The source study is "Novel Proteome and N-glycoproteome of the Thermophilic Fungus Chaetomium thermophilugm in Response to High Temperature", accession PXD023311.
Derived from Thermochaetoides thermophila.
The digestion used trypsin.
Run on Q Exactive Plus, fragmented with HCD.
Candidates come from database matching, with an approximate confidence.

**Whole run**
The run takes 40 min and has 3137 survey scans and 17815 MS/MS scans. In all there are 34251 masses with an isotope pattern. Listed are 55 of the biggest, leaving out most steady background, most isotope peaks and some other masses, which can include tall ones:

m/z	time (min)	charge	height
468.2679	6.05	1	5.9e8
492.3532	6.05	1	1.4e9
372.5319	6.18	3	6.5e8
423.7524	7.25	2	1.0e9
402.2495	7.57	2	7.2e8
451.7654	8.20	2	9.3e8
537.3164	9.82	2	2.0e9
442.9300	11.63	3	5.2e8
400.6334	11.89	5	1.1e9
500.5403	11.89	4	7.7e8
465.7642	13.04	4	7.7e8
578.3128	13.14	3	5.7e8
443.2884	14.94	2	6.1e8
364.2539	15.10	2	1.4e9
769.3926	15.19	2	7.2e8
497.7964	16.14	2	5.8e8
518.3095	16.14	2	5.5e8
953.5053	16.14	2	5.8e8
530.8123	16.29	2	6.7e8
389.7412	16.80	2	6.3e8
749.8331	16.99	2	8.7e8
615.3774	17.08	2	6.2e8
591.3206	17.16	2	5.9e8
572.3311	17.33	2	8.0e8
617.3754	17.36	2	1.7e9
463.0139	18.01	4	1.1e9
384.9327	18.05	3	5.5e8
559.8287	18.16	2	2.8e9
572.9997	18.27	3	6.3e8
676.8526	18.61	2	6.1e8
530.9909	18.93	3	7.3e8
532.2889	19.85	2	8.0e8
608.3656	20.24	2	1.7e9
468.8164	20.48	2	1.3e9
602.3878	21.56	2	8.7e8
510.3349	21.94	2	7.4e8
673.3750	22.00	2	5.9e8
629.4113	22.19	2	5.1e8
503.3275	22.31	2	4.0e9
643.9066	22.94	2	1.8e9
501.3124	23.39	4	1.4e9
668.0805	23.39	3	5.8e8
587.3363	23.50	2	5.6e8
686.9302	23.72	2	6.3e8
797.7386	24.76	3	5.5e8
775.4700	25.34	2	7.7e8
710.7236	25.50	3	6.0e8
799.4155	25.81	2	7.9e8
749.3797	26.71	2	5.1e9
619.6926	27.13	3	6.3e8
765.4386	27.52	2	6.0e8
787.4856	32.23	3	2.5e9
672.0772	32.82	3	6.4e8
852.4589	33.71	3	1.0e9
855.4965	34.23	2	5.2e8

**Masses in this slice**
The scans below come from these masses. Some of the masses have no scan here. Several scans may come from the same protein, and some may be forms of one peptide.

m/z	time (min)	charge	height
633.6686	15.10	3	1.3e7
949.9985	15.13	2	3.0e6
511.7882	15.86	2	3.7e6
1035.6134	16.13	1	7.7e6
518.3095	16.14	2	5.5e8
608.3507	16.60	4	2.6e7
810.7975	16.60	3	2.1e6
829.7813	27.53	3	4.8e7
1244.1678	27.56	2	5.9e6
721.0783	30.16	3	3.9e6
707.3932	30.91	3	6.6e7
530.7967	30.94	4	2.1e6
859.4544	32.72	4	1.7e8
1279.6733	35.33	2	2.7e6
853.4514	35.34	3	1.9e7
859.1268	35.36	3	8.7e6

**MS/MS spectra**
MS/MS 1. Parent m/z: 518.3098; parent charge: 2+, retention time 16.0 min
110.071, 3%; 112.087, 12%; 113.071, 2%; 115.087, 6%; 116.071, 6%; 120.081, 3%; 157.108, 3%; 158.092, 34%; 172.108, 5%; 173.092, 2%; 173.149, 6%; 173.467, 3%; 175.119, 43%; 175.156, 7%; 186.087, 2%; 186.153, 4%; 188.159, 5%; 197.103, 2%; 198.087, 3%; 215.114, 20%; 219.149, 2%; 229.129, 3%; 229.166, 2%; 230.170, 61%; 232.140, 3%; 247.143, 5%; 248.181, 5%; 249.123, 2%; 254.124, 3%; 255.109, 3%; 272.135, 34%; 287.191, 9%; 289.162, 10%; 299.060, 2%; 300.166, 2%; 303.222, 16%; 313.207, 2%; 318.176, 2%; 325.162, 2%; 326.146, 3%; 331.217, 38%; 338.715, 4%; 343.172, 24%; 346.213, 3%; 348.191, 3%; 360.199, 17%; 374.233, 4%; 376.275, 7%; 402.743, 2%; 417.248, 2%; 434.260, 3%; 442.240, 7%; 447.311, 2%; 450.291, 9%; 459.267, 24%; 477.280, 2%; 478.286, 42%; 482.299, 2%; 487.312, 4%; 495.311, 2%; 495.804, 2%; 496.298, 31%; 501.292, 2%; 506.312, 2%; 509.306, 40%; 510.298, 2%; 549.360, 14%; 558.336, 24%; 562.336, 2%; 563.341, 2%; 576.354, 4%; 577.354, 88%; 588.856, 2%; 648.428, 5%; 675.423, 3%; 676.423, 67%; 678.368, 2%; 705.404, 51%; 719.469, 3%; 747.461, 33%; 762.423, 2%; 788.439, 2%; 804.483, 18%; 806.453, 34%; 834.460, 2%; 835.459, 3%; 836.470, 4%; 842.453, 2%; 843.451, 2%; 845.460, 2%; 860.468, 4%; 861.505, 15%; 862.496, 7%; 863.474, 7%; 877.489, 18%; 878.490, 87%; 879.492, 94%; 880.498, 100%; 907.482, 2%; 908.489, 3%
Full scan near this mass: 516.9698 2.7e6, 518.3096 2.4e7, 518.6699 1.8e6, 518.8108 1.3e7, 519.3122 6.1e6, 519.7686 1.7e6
Best candidate: [TMT6plex]-TFVVAGGR
Reliability: firm, 99%
From: Trehalase (CTHT_0056580, G0SCB0, Chaetomium thermophilum)
Matched peaks: 112.087 (immonium R-NH3), 120.081 (immonium F), 157.108 (y1-H2O+), 158.092 (y1-NH3+), 175.119 (y1+), 186.087 (internal AGG), 215.114 (y2-NH3+), 219.149 (internal FV-CO), 230.170 (intact tag), 232.140 (y2+), 247.143 (internal FV), 272.135 (y3-NH3+), 289.162 (y3+), 303.222 (a1+), 331.217 (b1+), 343.172 (y4-NH3+), 346.213 (internal FVV), 360.199 (y4+), 417.248 (internal FVVA), 442.240 (y5-NH3+), 450.291 (a2+), 459.267 (y5+), 478.286 (b2+), 509.306 (precursor-H2O++), 549.360 (a3+), 558.336 (y6+), 577.354 (b3+), 648.428 (a4+), 676.423 (b4+), 705.404 (y7+), 719.469 (a5+), 747.461 (b5+), 804.483 (b6+), 861.505 (b7+)

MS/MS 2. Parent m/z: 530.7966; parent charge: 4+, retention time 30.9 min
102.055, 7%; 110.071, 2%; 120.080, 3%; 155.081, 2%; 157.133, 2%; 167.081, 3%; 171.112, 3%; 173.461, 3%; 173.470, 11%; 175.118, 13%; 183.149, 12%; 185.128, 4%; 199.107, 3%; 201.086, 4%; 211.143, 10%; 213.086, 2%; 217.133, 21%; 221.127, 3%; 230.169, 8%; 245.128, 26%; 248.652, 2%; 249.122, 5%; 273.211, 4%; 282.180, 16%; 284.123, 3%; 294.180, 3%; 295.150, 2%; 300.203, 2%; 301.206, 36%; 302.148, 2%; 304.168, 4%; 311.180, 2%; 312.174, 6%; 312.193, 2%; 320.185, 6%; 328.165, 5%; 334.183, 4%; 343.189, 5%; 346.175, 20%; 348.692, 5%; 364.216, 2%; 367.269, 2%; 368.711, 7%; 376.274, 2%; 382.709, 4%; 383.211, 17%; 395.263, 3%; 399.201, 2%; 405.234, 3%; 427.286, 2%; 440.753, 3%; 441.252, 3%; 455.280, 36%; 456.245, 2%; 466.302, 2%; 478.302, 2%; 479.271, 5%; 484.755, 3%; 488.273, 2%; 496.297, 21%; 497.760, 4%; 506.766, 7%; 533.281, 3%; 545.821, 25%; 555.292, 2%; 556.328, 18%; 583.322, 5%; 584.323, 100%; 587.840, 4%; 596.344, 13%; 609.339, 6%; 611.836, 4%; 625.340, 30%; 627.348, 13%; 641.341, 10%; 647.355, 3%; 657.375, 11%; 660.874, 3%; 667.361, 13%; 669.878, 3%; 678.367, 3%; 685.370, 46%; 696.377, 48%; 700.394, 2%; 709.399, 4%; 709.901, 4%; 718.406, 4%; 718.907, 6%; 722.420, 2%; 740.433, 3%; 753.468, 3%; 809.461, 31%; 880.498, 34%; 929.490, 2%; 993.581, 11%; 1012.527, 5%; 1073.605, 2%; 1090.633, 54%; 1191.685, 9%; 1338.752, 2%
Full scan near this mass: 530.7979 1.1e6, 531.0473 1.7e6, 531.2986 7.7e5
Best candidate: [TMT6plex]-APGETPFTPLALAELAHR
Reliability: firm, 99%
From: Succinate-semialdehyde dehydrogenase (CTHT_0073510, G0SHV5, Chaetomium thermophilum)
Matched peaks: 102.055 (immonium E), 110.071 (immonium H), 120.080 (immonium F), 155.081 (internal PG), 157.133 (internal LA-CO), 171.112 (internal TP-CO), 175.118 (y1+), 183.149 (internal PL-CO), 185.128 (internal LA), 199.107 (internal TP), 201.086 (internal AE), 211.143 (internal PL), 217.133 (internal PF-CO), 221.127 (internal FT-CO), 230.169 (intact tag), 245.128 (internal PF), 248.652 (y4++), 249.122 (internal FT), 273.211 (a1+), 282.180 (internal PLA), 284.123 (internal PGE), 294.180 (internal TPL-H2O), 295.150 (y2-NH3+), 301.206 (b1+), 304.168 (y5-H2O++), 312.174 (y2+), 312.193 (internal TPL), 328.165 (internal TPF-H2O), 346.175 (internal TPF), 348.692 (y6++), 364.216 (y10+++), 383.211 (y3+), 395.263 (internal PLAL), 405.234 (y7++), 427.286 (a3+), 440.753 (y8++), 441.252 (y8++ 13C), 455.280 (b3+), 466.302 (internal PLALA), 479.271 (y13+++), 496.297 (y4+), 545.821 (y10++), 556.328 (a4+), 584.323 (b4+), 596.344 (y11++), 625.340 (y5+), 627.348 (internal PFTPLA), 657.375 (a5+), 660.874 (y12-H2O++), 667.361 (b5-H2O+), 669.878 (y12++), 678.367 (y6-H2O+), 685.370 (b5+), 696.377 (y6+), 709.399 (y13-H2O++), 709.901 (y13-H2O++ 13C), 718.406 (y13++), 718.907 (y13++ 13C), 809.461 (y7+), 880.498 (y8+), 929.490 (b7+), 993.581 (y9+), 1012.527 (b8-H2O+), 1073.605 (y10-NH3+), 1090.633 (y10+), 1191.685 (y11+), 1338.752 (y12+)

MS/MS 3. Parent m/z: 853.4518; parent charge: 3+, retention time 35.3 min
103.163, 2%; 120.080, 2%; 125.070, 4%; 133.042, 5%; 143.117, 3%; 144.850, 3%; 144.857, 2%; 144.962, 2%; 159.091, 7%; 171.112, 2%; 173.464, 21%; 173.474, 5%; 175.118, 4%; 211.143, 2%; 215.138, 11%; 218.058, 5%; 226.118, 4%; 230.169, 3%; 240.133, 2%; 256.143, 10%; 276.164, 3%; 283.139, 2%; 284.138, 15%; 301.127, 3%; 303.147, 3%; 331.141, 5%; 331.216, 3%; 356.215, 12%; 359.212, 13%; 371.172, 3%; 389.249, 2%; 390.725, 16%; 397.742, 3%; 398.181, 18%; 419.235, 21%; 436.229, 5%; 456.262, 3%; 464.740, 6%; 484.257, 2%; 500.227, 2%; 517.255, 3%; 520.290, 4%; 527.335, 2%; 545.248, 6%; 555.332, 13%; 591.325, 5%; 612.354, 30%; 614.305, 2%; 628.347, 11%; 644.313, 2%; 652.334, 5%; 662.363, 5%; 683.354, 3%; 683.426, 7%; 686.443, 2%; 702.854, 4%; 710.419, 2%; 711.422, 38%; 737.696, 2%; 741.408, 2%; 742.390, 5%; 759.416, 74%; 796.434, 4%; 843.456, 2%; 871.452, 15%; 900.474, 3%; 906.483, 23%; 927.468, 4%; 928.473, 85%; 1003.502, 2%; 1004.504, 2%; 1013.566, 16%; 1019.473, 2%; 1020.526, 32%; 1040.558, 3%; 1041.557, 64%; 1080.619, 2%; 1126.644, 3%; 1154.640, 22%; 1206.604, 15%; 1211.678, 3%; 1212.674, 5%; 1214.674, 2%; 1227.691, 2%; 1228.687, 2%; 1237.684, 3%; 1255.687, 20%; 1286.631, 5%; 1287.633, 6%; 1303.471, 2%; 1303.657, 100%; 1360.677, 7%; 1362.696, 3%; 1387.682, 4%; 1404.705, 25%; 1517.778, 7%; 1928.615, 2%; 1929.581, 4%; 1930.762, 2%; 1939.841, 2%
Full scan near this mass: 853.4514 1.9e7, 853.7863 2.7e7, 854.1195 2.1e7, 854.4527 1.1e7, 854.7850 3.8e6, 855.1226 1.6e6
Best candidate: [TMT6plex]-EPVGVC[Carbamidomethyl]GLITPWNFPAAMITR
Reliability: firm, 99%
From: Succinate-semialdehyde dehydrogenase (CTHT_0073510, G0SHV5, Chaetomium thermophilum)
Matched peaks: 120.080 (immonium F), 133.042 (immonium C(cam)), 143.117 (internal GL-CO), 159.091 (immonium W), 171.112 (internal GL), 175.118 (y1+), 215.138 (internal IT), 218.058 (internal C[Carbamidomethyl]G), 230.169 (intact tag), 240.133 (internal PAA), 256.143 (internal PW-CO), 276.164 (y2+), 284.138 (internal PW), 301.127 (internal WN), 331.141 (internal C[Carbamidomethyl]GL), 331.216 (a1+), 359.212 (b1+), 371.172 (internal PAAM), 389.249 (y3+), 398.181 (internal PWN), 456.262 (b2+), 484.257 (internal PAAMI), 520.290 (y4+), 527.335 (a3+), 545.248 (internal PWNF), 555.332 (b3+), 591.325 (y5+), 612.354 (b4+), 652.334 (y11++), 662.363 (y6+), 683.426 (a5+), 702.854 (y12++), 711.422 (b5+), 741.408 (y7-H2O+), 742.390 (y7-NH3+), 759.416 (y7+), 843.456 (a6+), 871.452 (b6+), 900.474 (a7+), 906.483 (y8+), 928.473 (b7+), 1003.502 (y9-NH3+), 1004.504 (y9-NH3+ 13C), 1013.566 (a8+), 1020.526 (y9+), 1041.557 (b8+), 1126.644 (a9+), 1154.640 (b9+), 1206.604 (y10+), 1227.691 (a10+), 1228.687 (a10+ 13C), 1237.684 (b10-H2O+), 1255.687 (b10+), 1286.631 (y11-NH3+), 1287.633 (y11-NH3+ 13C), 1303.657 (y11+), 1387.682 (y12-NH3+), 1404.705 (y12+), 1517.778 (y13+)

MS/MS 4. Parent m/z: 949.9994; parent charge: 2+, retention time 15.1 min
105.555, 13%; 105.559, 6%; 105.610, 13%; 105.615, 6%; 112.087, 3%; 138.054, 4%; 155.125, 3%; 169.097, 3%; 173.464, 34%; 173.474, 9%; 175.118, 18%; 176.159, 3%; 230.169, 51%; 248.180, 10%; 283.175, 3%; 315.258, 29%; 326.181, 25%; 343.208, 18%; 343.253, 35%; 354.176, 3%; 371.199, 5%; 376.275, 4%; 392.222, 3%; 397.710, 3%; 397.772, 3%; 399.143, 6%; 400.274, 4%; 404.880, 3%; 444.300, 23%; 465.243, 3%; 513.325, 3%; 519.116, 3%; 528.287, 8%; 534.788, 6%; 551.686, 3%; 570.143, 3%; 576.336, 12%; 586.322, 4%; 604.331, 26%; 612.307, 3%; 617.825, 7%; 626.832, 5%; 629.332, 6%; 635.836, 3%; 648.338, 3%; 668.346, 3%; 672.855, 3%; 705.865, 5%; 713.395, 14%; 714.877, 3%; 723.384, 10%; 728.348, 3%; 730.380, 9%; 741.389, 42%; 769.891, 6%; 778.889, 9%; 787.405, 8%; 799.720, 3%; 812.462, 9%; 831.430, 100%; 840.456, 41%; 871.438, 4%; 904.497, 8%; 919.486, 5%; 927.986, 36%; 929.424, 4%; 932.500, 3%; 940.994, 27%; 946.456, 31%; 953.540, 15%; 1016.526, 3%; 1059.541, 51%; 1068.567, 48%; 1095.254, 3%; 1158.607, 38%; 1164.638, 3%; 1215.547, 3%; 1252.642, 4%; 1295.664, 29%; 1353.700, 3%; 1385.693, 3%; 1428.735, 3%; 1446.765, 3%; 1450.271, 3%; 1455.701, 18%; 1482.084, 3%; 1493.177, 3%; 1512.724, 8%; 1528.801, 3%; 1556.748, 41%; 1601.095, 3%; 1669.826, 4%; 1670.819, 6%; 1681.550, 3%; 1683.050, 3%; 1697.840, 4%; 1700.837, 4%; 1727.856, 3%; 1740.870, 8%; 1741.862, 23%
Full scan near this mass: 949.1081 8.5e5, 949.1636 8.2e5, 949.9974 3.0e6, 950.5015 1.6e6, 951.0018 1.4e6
Best candidate: [TMT6plex]-ITC[Carbamidomethyl]HVLDTTTGQPAR
Reliability: firm, 99%
From: 5-hydroxyisourate hydrolase (CTHT_0061640, G0SFD3, Chaetomium thermophilum)
Matched peaks: 112.087 (immonium R-NH3), 169.097 (internal PA), 175.118 (y1+), 230.169 (intact tag), 315.258 (a1+), 326.181 (y3-NH3+), 343.208 (y3+), 343.253 (b1+), 354.176 (internal GQPA), 399.143 (internal TC[Carbamidomethyl]H), 444.300 (b2+), 465.243 (internal HVLD), 528.287 (y5+), 534.788 (b7++), 576.336 (a3+), 586.322 (b3-H2O+), 604.331 (b3+), 612.307 (y6-NH3+), 626.832 (b9-H2O++), 629.332 (y6+), 635.836 (b9++), 648.338 (y12++), 705.865 (b11-H2O++), 713.395 (a4+), 723.384 (b4-H2O+), 728.348 (y13++), 730.380 (y7+), 741.389 (b4+), 769.891 (b12-H2O++), 812.462 (a5+), 831.430 (y8+), 840.456 (b5+), 929.424 (y9-NH3+), 940.994 (precursor-H2O++), 946.456 (y9+), 953.540 (b6+), 1059.541 (y10+), 1068.567 (b7+), 1158.607 (y11+), 1252.642 (b9-H2O+), 1295.664 (y12+), 1353.700 (b10-H2O+), 1428.735 (b11+), 1455.701 (y13+), 1556.748 (y14+)

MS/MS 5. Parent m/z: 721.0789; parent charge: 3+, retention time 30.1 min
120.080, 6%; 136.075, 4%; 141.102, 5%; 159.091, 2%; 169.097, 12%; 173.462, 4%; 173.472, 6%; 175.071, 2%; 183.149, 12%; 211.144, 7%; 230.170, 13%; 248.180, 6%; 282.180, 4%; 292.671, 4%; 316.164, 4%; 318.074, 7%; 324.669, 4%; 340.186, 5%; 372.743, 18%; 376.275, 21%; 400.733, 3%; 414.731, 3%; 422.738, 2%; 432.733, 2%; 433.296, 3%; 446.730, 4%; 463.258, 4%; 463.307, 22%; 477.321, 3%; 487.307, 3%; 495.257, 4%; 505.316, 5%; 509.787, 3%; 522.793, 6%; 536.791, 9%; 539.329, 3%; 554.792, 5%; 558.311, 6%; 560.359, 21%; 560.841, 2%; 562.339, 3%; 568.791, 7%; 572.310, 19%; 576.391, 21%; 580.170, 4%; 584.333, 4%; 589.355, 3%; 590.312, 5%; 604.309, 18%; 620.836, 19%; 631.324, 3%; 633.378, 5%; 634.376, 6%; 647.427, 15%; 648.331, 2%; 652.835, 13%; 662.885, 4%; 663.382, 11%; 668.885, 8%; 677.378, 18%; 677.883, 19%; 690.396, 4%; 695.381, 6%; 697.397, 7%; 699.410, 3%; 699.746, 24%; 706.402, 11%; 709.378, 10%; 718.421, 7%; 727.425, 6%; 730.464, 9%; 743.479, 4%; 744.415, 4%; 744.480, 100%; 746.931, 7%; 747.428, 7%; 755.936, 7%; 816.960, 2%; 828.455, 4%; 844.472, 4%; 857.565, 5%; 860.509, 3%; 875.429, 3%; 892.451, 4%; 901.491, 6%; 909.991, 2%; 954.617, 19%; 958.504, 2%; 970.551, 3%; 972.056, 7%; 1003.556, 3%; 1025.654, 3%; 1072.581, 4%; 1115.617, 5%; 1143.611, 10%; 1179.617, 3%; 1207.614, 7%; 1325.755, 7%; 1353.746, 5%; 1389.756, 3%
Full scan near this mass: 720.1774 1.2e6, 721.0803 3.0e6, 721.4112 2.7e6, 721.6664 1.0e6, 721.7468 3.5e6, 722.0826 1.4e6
Best candidate: [TMT6plex]-M[Oxidation]RDPFPFAPIPALSK[TMT6plex]
Reliability: firm, 99%
From: TRAM, LAG1 and CLN8 domain-containing protein (CTHT_0003270, G0RZK4, Chaetomium thermophilum)
Matched peaks: 120.080 (immonium F), 230.170 (intact tag), 282.180 (internal API), 316.164 (internal PFA), 324.669 (b3++), 372.743 (y5++), 376.275 (y1+), 446.730 (b5++), 463.307 (y2+), 495.257 (b6++), 505.316 (a2+), 568.791 (b7++), 576.391 (y3+), 584.333 (b3-CH4SO+), 604.309 (b8++), 647.427 (y4+), 648.331 (b3+), 652.835 (b9++), 699.746 (precursor-CH4SO+++), 709.378 (b10++), 744.480 (y5+), 828.455 (b5-CH4SO+), 857.565 (y6+), 875.429 (b5-NH3+), 892.451 (b5+), 954.617 (y7+), 1025.654 (y8+), 1072.581 (b7-CH4SO+), 1143.611 (b8-CH4SO+), 1179.617 (a8+), 1207.614 (b8+), 1353.746 (b10-CH4SO+)

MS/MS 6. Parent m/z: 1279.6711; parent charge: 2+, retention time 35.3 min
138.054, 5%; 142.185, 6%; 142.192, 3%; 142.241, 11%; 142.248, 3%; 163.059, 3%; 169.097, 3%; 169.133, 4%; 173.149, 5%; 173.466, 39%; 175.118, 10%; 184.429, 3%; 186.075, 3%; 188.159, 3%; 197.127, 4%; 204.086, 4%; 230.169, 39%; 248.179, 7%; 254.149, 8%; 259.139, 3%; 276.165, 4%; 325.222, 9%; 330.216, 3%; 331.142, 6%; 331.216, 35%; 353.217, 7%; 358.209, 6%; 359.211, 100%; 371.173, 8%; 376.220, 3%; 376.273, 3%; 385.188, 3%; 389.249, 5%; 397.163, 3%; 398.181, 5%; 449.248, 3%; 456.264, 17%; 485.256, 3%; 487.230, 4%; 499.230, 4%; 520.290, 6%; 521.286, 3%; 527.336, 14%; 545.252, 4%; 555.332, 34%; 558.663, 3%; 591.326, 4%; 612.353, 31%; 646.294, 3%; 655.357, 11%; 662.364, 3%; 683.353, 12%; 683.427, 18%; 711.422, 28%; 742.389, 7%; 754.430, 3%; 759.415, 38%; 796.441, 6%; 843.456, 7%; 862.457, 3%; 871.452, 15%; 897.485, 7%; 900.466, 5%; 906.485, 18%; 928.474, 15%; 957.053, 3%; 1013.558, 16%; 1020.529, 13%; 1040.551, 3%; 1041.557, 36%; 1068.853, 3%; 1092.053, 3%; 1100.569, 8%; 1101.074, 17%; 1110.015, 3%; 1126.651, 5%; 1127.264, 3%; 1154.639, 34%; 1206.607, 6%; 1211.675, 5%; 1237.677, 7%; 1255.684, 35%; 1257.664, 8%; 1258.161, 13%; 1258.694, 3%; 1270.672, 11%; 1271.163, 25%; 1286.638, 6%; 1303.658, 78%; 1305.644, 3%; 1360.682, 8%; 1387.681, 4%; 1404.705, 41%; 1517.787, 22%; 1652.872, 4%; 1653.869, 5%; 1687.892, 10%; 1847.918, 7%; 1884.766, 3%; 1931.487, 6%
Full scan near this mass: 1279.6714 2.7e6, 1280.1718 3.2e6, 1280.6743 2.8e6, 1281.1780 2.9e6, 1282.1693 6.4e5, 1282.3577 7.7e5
The same neutral mass as scan 3, at another charge and at about the same time. The peaks in common include scan 3's y6+, y7+, y8+, y9+, y10+, y11+, y12+ and y13+.
Best candidate: [TMT6plex]-EPVGVC[Carbamidomethyl]GLITPWNFPAAMITR
Reliability: firm, 99%
From: Succinate-semialdehyde dehydrogenase (CTHT_0073510, G0SHV5, Chaetomium thermophilum)
Matched peaks: 169.097 (internal PA), 169.133 (internal PV-CO), 175.118 (y1+), 197.127 (internal PV), 230.169 (intact tag), 254.149 (internal PVG), 259.139 (y2-NH3+), 276.165 (y2+), 331.142 (internal C[Carbamidomethyl]GL), 331.216 (a1+), 353.217 (internal PVGV), 359.211 (b1+), 371.173 (internal PAAM), 385.188 (internal TPW), 389.249 (y3+), 398.181 (internal PWN), 456.264 (b2+), 499.230 (internal TPWN), 520.290 (y4+), 527.336 (a3+), 545.252 (internal PWNF), 555.332 (b3+), 591.326 (y5+), 612.353 (b4+), 662.364 (y6+), 683.427 (a5+), 711.422 (b5+), 742.389 (y7-NH3+), 759.415 (y7+), 843.456 (a6+), 871.452 (b6+), 906.485 (y8+), 928.474 (b7+), 1013.558 (a8+), 1020.529 (y9+), 1041.557 (b8+), 1092.053 (y20-NH3++), 1100.569 (y20++), 1101.074 (y20++ 13C), 1126.651 (a9+), 1154.639 (b9+), 1206.607 (y10+), 1237.677 (b10-H2O+), 1255.684 (b10+), 1270.672 (precursor-H2O++), 1271.163 (precursor-NH3++), 1286.638 (y11-NH3+), 1303.658 (y11+), 1387.681 (y12-NH3+), 1404.705 (y12+), 1517.787 (y13+), 1652.872 (b13+), 1653.869 (b13+ 13C), 1687.892 (y15+), 1847.918 (y16+)

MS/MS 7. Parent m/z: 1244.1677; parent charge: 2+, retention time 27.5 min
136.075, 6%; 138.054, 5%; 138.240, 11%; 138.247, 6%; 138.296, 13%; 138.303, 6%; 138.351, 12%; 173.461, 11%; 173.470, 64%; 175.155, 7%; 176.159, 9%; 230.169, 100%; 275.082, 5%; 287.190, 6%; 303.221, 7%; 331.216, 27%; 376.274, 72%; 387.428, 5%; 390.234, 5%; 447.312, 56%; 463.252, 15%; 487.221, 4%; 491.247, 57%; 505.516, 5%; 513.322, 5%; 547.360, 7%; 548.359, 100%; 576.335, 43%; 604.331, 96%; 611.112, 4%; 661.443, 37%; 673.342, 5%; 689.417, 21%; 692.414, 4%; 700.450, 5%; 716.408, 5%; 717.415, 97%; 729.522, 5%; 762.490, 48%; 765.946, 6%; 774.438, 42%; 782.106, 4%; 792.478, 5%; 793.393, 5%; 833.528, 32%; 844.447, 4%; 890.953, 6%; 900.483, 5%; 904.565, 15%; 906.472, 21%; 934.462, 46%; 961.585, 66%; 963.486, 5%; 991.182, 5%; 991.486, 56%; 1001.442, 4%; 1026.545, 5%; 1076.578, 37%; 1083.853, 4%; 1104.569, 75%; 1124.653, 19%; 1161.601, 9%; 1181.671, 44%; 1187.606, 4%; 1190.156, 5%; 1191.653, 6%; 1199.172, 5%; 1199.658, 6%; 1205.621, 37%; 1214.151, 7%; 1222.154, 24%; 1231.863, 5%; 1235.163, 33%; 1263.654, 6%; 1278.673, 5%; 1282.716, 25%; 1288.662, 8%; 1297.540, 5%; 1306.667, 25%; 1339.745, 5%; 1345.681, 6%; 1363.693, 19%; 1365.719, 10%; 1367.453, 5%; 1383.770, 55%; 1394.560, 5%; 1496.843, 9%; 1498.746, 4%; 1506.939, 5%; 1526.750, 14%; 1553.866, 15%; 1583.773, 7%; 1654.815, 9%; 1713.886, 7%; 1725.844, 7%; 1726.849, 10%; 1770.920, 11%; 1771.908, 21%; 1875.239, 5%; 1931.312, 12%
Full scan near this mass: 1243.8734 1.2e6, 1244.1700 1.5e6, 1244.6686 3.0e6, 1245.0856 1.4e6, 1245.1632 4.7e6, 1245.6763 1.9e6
Best candidate: [TMT6plex]-TC[Carbamidomethyl]LLGC[Carbamidomethyl]GITTGYGAATITAK[TMT6plex]
Reliability: firm, 99%
From: S-(hydroxymethyl)glutathione dehydrogenase (CTHT_0052630, G0SDQ6, Chaetomium thermophilum)
Matched peaks: 136.075 (immonium Y), 230.169 (intact tag), 275.082 (internal GC[Carbamidomethyl]G), 303.221 (a1+), 331.216 (b1+), 376.274 (y1+), 447.312 (y2+), 463.252 (a2+), 491.247 (b2+), 548.359 (y3+), 576.335 (a3+), 604.331 (b3+), 661.443 (y4+), 689.417 (a4+), 717.415 (b4+), 762.490 (y5+), 774.438 (b5+), 833.528 (y6+), 904.565 (y7+), 906.472 (a6+), 934.462 (b6+), 961.585 (y8+), 963.486 (a7+), 991.486 (b7+), 1076.578 (a8+), 1104.569 (b8+), 1124.653 (y9+), 1181.671 (y10+), 1187.606 (b9-H2O+), 1205.621 (b9+), 1235.163 (precursor-H2O++), 1278.673 (a10+), 1282.716 (y11+), 1288.662 (b10-H2O+), 1306.667 (b10+), 1345.681 (b11-H2O+), 1363.693 (b11+), 1383.770 (y12+), 1496.843 (y13+), 1498.746 (a12+), 1526.750 (b12+), 1553.866 (y14+), 1583.773 (b13+), 1654.815 (b14+), 1713.886 (y15+), 1725.844 (b15+), 1726.849 (b15+ 13C), 1770.920 (y16+), 1771.908 (y16+ 13C)

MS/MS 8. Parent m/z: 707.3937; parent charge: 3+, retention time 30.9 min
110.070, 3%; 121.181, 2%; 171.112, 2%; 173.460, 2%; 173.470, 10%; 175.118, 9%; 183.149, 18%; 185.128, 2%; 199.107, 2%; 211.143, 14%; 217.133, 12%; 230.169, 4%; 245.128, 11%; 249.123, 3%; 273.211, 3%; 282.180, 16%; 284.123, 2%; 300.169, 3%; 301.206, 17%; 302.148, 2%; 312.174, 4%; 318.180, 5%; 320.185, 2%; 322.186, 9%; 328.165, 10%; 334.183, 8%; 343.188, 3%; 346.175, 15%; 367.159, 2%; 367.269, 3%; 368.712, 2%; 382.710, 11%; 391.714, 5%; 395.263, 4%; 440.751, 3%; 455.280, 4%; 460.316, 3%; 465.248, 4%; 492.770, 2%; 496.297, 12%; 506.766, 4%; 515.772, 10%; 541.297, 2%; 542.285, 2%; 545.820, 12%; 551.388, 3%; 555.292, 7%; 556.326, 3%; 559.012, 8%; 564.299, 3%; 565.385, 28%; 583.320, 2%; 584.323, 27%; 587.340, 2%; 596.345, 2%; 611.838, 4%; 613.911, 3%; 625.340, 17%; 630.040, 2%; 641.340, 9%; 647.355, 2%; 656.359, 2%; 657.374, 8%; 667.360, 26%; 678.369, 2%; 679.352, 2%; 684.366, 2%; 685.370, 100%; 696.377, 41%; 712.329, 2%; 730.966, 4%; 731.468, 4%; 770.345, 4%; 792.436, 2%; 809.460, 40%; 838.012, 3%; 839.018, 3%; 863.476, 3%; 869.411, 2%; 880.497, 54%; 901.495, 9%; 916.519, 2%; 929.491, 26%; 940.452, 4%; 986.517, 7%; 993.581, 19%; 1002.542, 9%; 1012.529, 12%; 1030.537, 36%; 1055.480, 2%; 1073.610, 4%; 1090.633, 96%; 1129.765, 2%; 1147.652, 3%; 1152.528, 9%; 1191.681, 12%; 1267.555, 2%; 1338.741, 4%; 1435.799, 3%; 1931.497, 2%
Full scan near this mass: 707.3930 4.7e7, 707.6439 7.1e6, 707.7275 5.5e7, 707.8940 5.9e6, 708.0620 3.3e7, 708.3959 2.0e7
Same neutral mass as scan 2, in a different charge state and at about the same time. Recurring here: that scan's y8+, y8++, y9+, y10+, y10++, y11+, y11++ and y12+.
Best candidate: [TMT6plex]-APGETPFTPLALAELAHR
Reliability: firm, 99%
From: Succinate-semialdehyde dehydrogenase (CTHT_0073510, G0SHV5, Chaetomium thermophilum)
Matched peaks: 110.070 (immonium H), 171.112 (internal TP-CO), 175.118 (y1+), 183.149 (internal PL-CO), 185.128 (internal LA), 199.107 (internal TP), 211.143 (internal PL), 217.133 (internal PF-CO), 230.169 (intact tag), 245.128 (internal PF), 249.123 (internal FT), 273.211 (a1+), 282.180 (internal PLA), 284.123 (internal PGE), 301.206 (b1+), 312.174 (y2+), 328.165 (internal TPF-H2O), 346.175 (internal TPF), 395.263 (internal PLAL), 440.751 (y8++), 455.280 (b3+), 496.297 (y4+), 545.820 (y10++), 556.326 (a4+), 584.323 (b4+), 587.340 (y11-H2O++), 596.345 (y11++), 625.340 (y5+), 657.374 (a5+), 667.360 (b5-H2O+), 678.369 (y6-H2O+), 679.352 (y6-NH3+), 685.370 (b5+), 696.377 (y6+), 792.436 (y7-NH3+), 809.460 (y7+), 863.476 (y8-NH3+), 880.497 (y8+), 901.495 (a7+), 929.491 (b7+), 993.581 (y9+), 1002.542 (a8+), 1012.529 (b8-H2O+), 1030.537 (b8+), 1073.610 (y10-NH3+), 1090.633 (y10+), 1191.681 (y11+), 1338.741 (y12+), 1435.799 (y13+)
Likely co-fragmented peptide: [TMT6plex]-IIRPPLPLPPHVDPDAVADFDFR (4+), giving 322.186 (y2+), 770.345 (y6+), 869.411 (y7+), 940.452 (y8+), 1055.480 (y9+), 1129.765 (b8+), 1152.528 (y10+), 1267.555 (y11+)

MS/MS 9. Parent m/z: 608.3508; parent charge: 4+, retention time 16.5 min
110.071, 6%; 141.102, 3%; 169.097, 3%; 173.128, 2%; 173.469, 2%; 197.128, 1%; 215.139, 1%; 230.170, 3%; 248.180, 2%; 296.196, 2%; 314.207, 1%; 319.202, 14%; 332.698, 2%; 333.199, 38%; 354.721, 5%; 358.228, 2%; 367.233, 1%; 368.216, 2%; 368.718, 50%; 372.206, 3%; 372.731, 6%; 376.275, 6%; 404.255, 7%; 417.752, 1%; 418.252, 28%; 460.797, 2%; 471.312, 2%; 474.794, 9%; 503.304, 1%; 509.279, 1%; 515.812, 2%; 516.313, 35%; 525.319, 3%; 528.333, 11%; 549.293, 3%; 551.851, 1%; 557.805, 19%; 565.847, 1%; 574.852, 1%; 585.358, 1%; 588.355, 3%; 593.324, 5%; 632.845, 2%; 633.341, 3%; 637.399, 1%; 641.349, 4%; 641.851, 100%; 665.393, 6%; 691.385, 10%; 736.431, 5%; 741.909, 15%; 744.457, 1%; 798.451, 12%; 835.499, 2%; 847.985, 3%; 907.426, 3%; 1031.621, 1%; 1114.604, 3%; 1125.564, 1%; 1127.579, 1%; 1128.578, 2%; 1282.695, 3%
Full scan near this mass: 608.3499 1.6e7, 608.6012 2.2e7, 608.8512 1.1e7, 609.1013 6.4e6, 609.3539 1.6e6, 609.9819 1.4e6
Best candidate: [TMT6plex]-QIGHAVLTVPAPASDRPDK[TMT6plex]
Reliability: firm, 99%
From: Putative oxysterol binding protein (CTHT_0010330, G0S0K4, Chaetomium thermophilum)
Matched peaks: 110.071 (immonium H), 141.102 (internal PA-CO), 169.097 (internal PA), 197.128 (internal VP), 215.139 (internal LT), 230.170 (intact tag), 296.196 (internal VLT-H2O), 314.207 (internal VLT), 333.199 (b4++), 358.228 (b1+), 368.718 (b5++), 372.206 (y8+++), 372.731 (y4++), 376.275 (y1+), 418.252 (b6++), 471.312 (b2+), 474.794 (b7++), 509.279 (y7++), 516.313 (b8-H2O++), 525.319 (b8++), 528.333 (b3+), 549.293 (y8-NH3++), 557.805 (y8++), 565.847 (b9-H2O++), 574.852 (b9++), 588.355 (y3+), 593.324 (y9++), 632.845 (y10-H2O++), 633.341 (y10-NH3++), 637.399 (a4+), 641.851 (y10++), 665.393 (b4+), 691.385 (y11++), 736.431 (b5+), 741.909 (y12++), 744.457 (y4+), 798.451 (y13++), 835.499 (b6+), 847.985 (y14++), 1031.621 (b8-H2O+), 1114.604 (y8+), 1282.695 (y10+)

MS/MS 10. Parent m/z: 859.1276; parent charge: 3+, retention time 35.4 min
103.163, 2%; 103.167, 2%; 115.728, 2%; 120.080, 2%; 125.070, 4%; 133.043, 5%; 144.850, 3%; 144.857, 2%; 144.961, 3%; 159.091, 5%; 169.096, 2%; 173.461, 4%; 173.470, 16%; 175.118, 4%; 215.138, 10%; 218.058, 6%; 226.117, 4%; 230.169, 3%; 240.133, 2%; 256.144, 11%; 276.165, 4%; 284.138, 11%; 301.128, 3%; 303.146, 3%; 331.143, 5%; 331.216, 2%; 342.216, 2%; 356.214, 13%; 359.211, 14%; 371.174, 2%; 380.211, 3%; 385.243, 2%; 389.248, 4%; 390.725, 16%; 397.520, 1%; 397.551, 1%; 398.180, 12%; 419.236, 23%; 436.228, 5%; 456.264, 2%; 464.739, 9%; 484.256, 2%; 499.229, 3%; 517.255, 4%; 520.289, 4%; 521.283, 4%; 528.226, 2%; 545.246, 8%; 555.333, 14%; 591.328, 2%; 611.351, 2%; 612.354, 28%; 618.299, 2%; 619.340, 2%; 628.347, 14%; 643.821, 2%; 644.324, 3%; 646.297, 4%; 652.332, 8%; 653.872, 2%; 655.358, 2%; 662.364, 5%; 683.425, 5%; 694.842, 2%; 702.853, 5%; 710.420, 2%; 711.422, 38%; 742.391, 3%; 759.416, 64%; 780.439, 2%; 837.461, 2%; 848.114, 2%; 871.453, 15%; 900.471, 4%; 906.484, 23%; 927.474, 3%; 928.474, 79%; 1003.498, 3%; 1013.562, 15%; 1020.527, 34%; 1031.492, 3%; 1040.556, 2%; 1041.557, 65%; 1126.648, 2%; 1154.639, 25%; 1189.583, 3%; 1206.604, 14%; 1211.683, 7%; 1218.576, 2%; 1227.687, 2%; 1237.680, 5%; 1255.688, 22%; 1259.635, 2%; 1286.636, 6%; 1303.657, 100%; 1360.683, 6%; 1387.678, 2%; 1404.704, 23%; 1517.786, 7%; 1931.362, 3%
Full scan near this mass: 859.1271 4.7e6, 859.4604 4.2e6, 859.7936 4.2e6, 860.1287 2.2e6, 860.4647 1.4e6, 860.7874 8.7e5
Best candidate: [TMT6plex]-EPVGVC[Carbamidomethyl]GLITP[Oxidation]WNFPAAMITR at M+1
Reliability: fair, 80%
Close rivals: [TMT6plex]-EPVGVC[Carbamidomethyl]GLITPW[Oxidation]NFPAAMITR at M+1, speculative, 10%
The doubt is over which residue is modified.
From: Succinate-semialdehyde dehydrogenase (CTHT_0073510, G0SHV5, Chaetomium thermophilum)
Matched peaks (first sequence): 120.080 (immonium F), 133.043 (immonium C(cam)), 159.091 (immonium W), 169.096 (internal PA), 175.118 (y1+), 215.138 (internal IT), 218.058 (internal C[Carbamidomethyl]G), 230.169 (intact tag), 240.133 (internal PAA), 276.165 (y2+), 301.128 (internal WN), 331.143 (internal C[Carbamidomethyl]GL), 331.216 (a1+), 359.211 (b1+), 371.174 (internal PAAM), 380.211 (y7++), 385.243 (internal GLIT), 389.248 (y3+), 456.264 (b2+), 484.256 (internal PAAMI), 520.289 (y4+), 545.246 (internal WNFP), 555.333 (b3+), 591.328 (y5+), 612.354 (b4+), 662.364 (y6+), 683.425 (a5+), 711.422 (b5+), 742.391 (y7-NH3+), 759.416 (y7+), 871.453 (b6+), 906.484 (y8+), 928.474 (b7+), 1003.498 (y9-NH3+), 1013.562 (a8+), 1020.527 (y9+), 1041.557 (b8+), 1126.648 (a9+), 1154.639 (b9+), 1189.583 (y10-NH3+), 1206.604 (y10+), 1227.687 (a10+), 1237.680 (b10-H2O+), 1255.688 (b10+)

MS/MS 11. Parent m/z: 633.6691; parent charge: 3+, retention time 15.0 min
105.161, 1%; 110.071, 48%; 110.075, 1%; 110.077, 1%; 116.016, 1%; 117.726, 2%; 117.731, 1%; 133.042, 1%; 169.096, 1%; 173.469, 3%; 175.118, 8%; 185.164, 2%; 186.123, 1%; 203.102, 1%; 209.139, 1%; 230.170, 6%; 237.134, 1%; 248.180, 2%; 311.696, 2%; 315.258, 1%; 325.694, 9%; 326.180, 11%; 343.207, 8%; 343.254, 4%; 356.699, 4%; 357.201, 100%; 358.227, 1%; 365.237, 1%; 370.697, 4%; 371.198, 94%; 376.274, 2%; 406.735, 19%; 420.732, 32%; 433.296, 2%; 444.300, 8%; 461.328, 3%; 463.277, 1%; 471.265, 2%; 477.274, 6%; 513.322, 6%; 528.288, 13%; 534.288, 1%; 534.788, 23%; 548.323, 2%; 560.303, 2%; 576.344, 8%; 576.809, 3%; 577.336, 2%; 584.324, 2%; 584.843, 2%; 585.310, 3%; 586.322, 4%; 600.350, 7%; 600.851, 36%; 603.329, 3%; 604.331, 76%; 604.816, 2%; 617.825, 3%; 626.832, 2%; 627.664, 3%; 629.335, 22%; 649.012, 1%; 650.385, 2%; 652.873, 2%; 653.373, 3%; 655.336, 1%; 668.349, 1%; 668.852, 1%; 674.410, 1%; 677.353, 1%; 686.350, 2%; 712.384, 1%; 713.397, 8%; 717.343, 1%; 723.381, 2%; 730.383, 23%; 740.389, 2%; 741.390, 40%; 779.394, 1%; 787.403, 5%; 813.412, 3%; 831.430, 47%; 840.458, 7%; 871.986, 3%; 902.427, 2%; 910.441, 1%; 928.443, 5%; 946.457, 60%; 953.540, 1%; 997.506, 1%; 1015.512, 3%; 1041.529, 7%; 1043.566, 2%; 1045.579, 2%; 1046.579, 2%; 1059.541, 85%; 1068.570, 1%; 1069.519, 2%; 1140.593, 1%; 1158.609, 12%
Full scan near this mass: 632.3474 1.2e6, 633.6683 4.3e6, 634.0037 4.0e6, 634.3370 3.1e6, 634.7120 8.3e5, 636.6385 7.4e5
The same neutral mass as scan 4, in a different charge state and at about the same time. Recurring here: scan 4's y3+, y5+, y6+, y7+, y8+, y9+, y10+ and y11+.
Best candidate: [TMT6plex]-ITC[Carbamidomethyl]HVLDTTTGQPAR
Reliability: firm, 99%
From: 5-hydroxyisourate hydrolase (CTHT_0061640, G0SFD3, Chaetomium thermophilum)
Matched peaks: 110.071 (immonium H), 133.042 (immonium C(cam)), 169.096 (internal PA), 175.118 (y1+), 203.102 (internal TT), 209.139 (internal HV-CO), 230.170 (intact tag), 237.134 (internal HV), 315.258 (a1+), 326.180 (y3-NH3+), 343.207 (y3+), 343.254 (b1+), 371.198 (b4++), 420.732 (b5++), 444.300 (b2+), 471.265 (y4+), 477.274 (b6++), 528.288 (y5+), 534.788 (b7++), 585.310 (b8++), 586.322 (b3-H2O+), 604.331 (b3+), 626.832 (b9-H2O++), 627.664 (precursor-H2O+++), 629.335 (y6+), 677.353 (b10-H2O++), 713.397 (a4+), 723.381 (b4-H2O+), 730.383 (y7+), 741.390 (b4+), 813.412 (y8-H2O+), 831.430 (y8+), 840.458 (b5+), 928.443 (y9-H2O+), 946.457 (y9+), 953.540 (b6+), 1041.529 (y10-H2O+), 1059.541 (y10+), 1068.570 (b7+), 1140.593 (y11-H2O+), 1158.609 (y11+)

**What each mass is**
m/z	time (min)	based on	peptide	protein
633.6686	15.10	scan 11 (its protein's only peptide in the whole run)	[TMT6plex]-ITC[Carbamidomethyl]HVLDTTTGQPAR	5-hydroxyisourate hydrolase (G0SFD3) (rests on one peptide)
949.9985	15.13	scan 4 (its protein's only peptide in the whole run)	[TMT6plex]-ITC[Carbamidomethyl]HVLDTTTGQPAR	5-hydroxyisourate hydrolase (G0SFD3) (rests on one peptide)
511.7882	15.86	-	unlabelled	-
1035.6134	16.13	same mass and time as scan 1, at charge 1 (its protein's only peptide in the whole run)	[TMT6plex]-TFVVAGGR	Trehalase (G0SCB0) (rests on one peptide)
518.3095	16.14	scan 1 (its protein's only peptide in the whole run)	[TMT6plex]-TFVVAGGR	Trehalase (G0SCB0) (rests on one peptide)
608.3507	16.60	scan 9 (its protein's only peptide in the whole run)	[TMT6plex]-QIGHAVLTVPAPASDRPDK[TMT6plex]	Putative oxysterol binding protein (G0S0K4) (rests on one peptide)
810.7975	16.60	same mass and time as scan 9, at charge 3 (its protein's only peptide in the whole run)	[TMT6plex]-QIGHAVLTVPAPASDRPDK[TMT6plex]	Putative oxysterol binding protein (G0S0K4) (rests on one peptide)
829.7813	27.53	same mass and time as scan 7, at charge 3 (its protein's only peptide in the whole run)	[TMT6plex]-TC[Carbamidomethyl]LLGC[Carbamidomethyl]GITTGYGAATITAK[TMT6plex]	S-(hydroxymethyl)glutathione dehydrogenase (G0SDQ6) (rests on one peptide)
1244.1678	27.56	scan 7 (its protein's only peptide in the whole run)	[TMT6plex]-TC[Carbamidomethyl]LLGC[Carbamidomethyl]GITTGYGAATITAK[TMT6plex]	S-(hydroxymethyl)glutathione dehydrogenase (G0SDQ6) (rests on one peptide)
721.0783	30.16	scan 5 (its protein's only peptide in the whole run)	[TMT6plex]-M[Oxidation]RDPFPFAPIPALSK[TMT6plex]	TRAM, LAG1 and CLN8 domain-containing protein (G0RZK4) (rests on one peptide)
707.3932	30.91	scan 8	[TMT6plex]-APGETPFTPLALAELAHR	Succinate-semialdehyde dehydrogenase (G0SHV5)
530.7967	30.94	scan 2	[TMT6plex]-APGETPFTPLALAELAHR	Succinate-semialdehyde dehydrogenase (G0SHV5)
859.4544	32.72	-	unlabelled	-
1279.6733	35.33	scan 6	[TMT6plex]-EPVGVC[Carbamidomethyl]GLITPWNFPAAMITR	Succinate-semialdehyde dehydrogenase (G0SHV5)
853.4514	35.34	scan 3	[TMT6plex]-EPVGVC[Carbamidomethyl]GLITPWNFPAAMITR	Succinate-semialdehyde dehydrogenase (G0SHV5)
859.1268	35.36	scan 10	[TMT6plex]-EPVGVC[Carbamidomethyl]GLITP[Oxidation]WNFPAAMITR at M+1 (site uncertain)	Succinate-semialdehyde dehydrogenase (G0SHV5)

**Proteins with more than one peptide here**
- Scans 2, 3, 6, 8 and 10: 2 peptides of Succinate-semialdehyde dehydrogenase (CTHT_0073510, G0SHV5, Chaetomium thermophilum). These scans cover residues 149-169 and 185-202 of its 495 residues.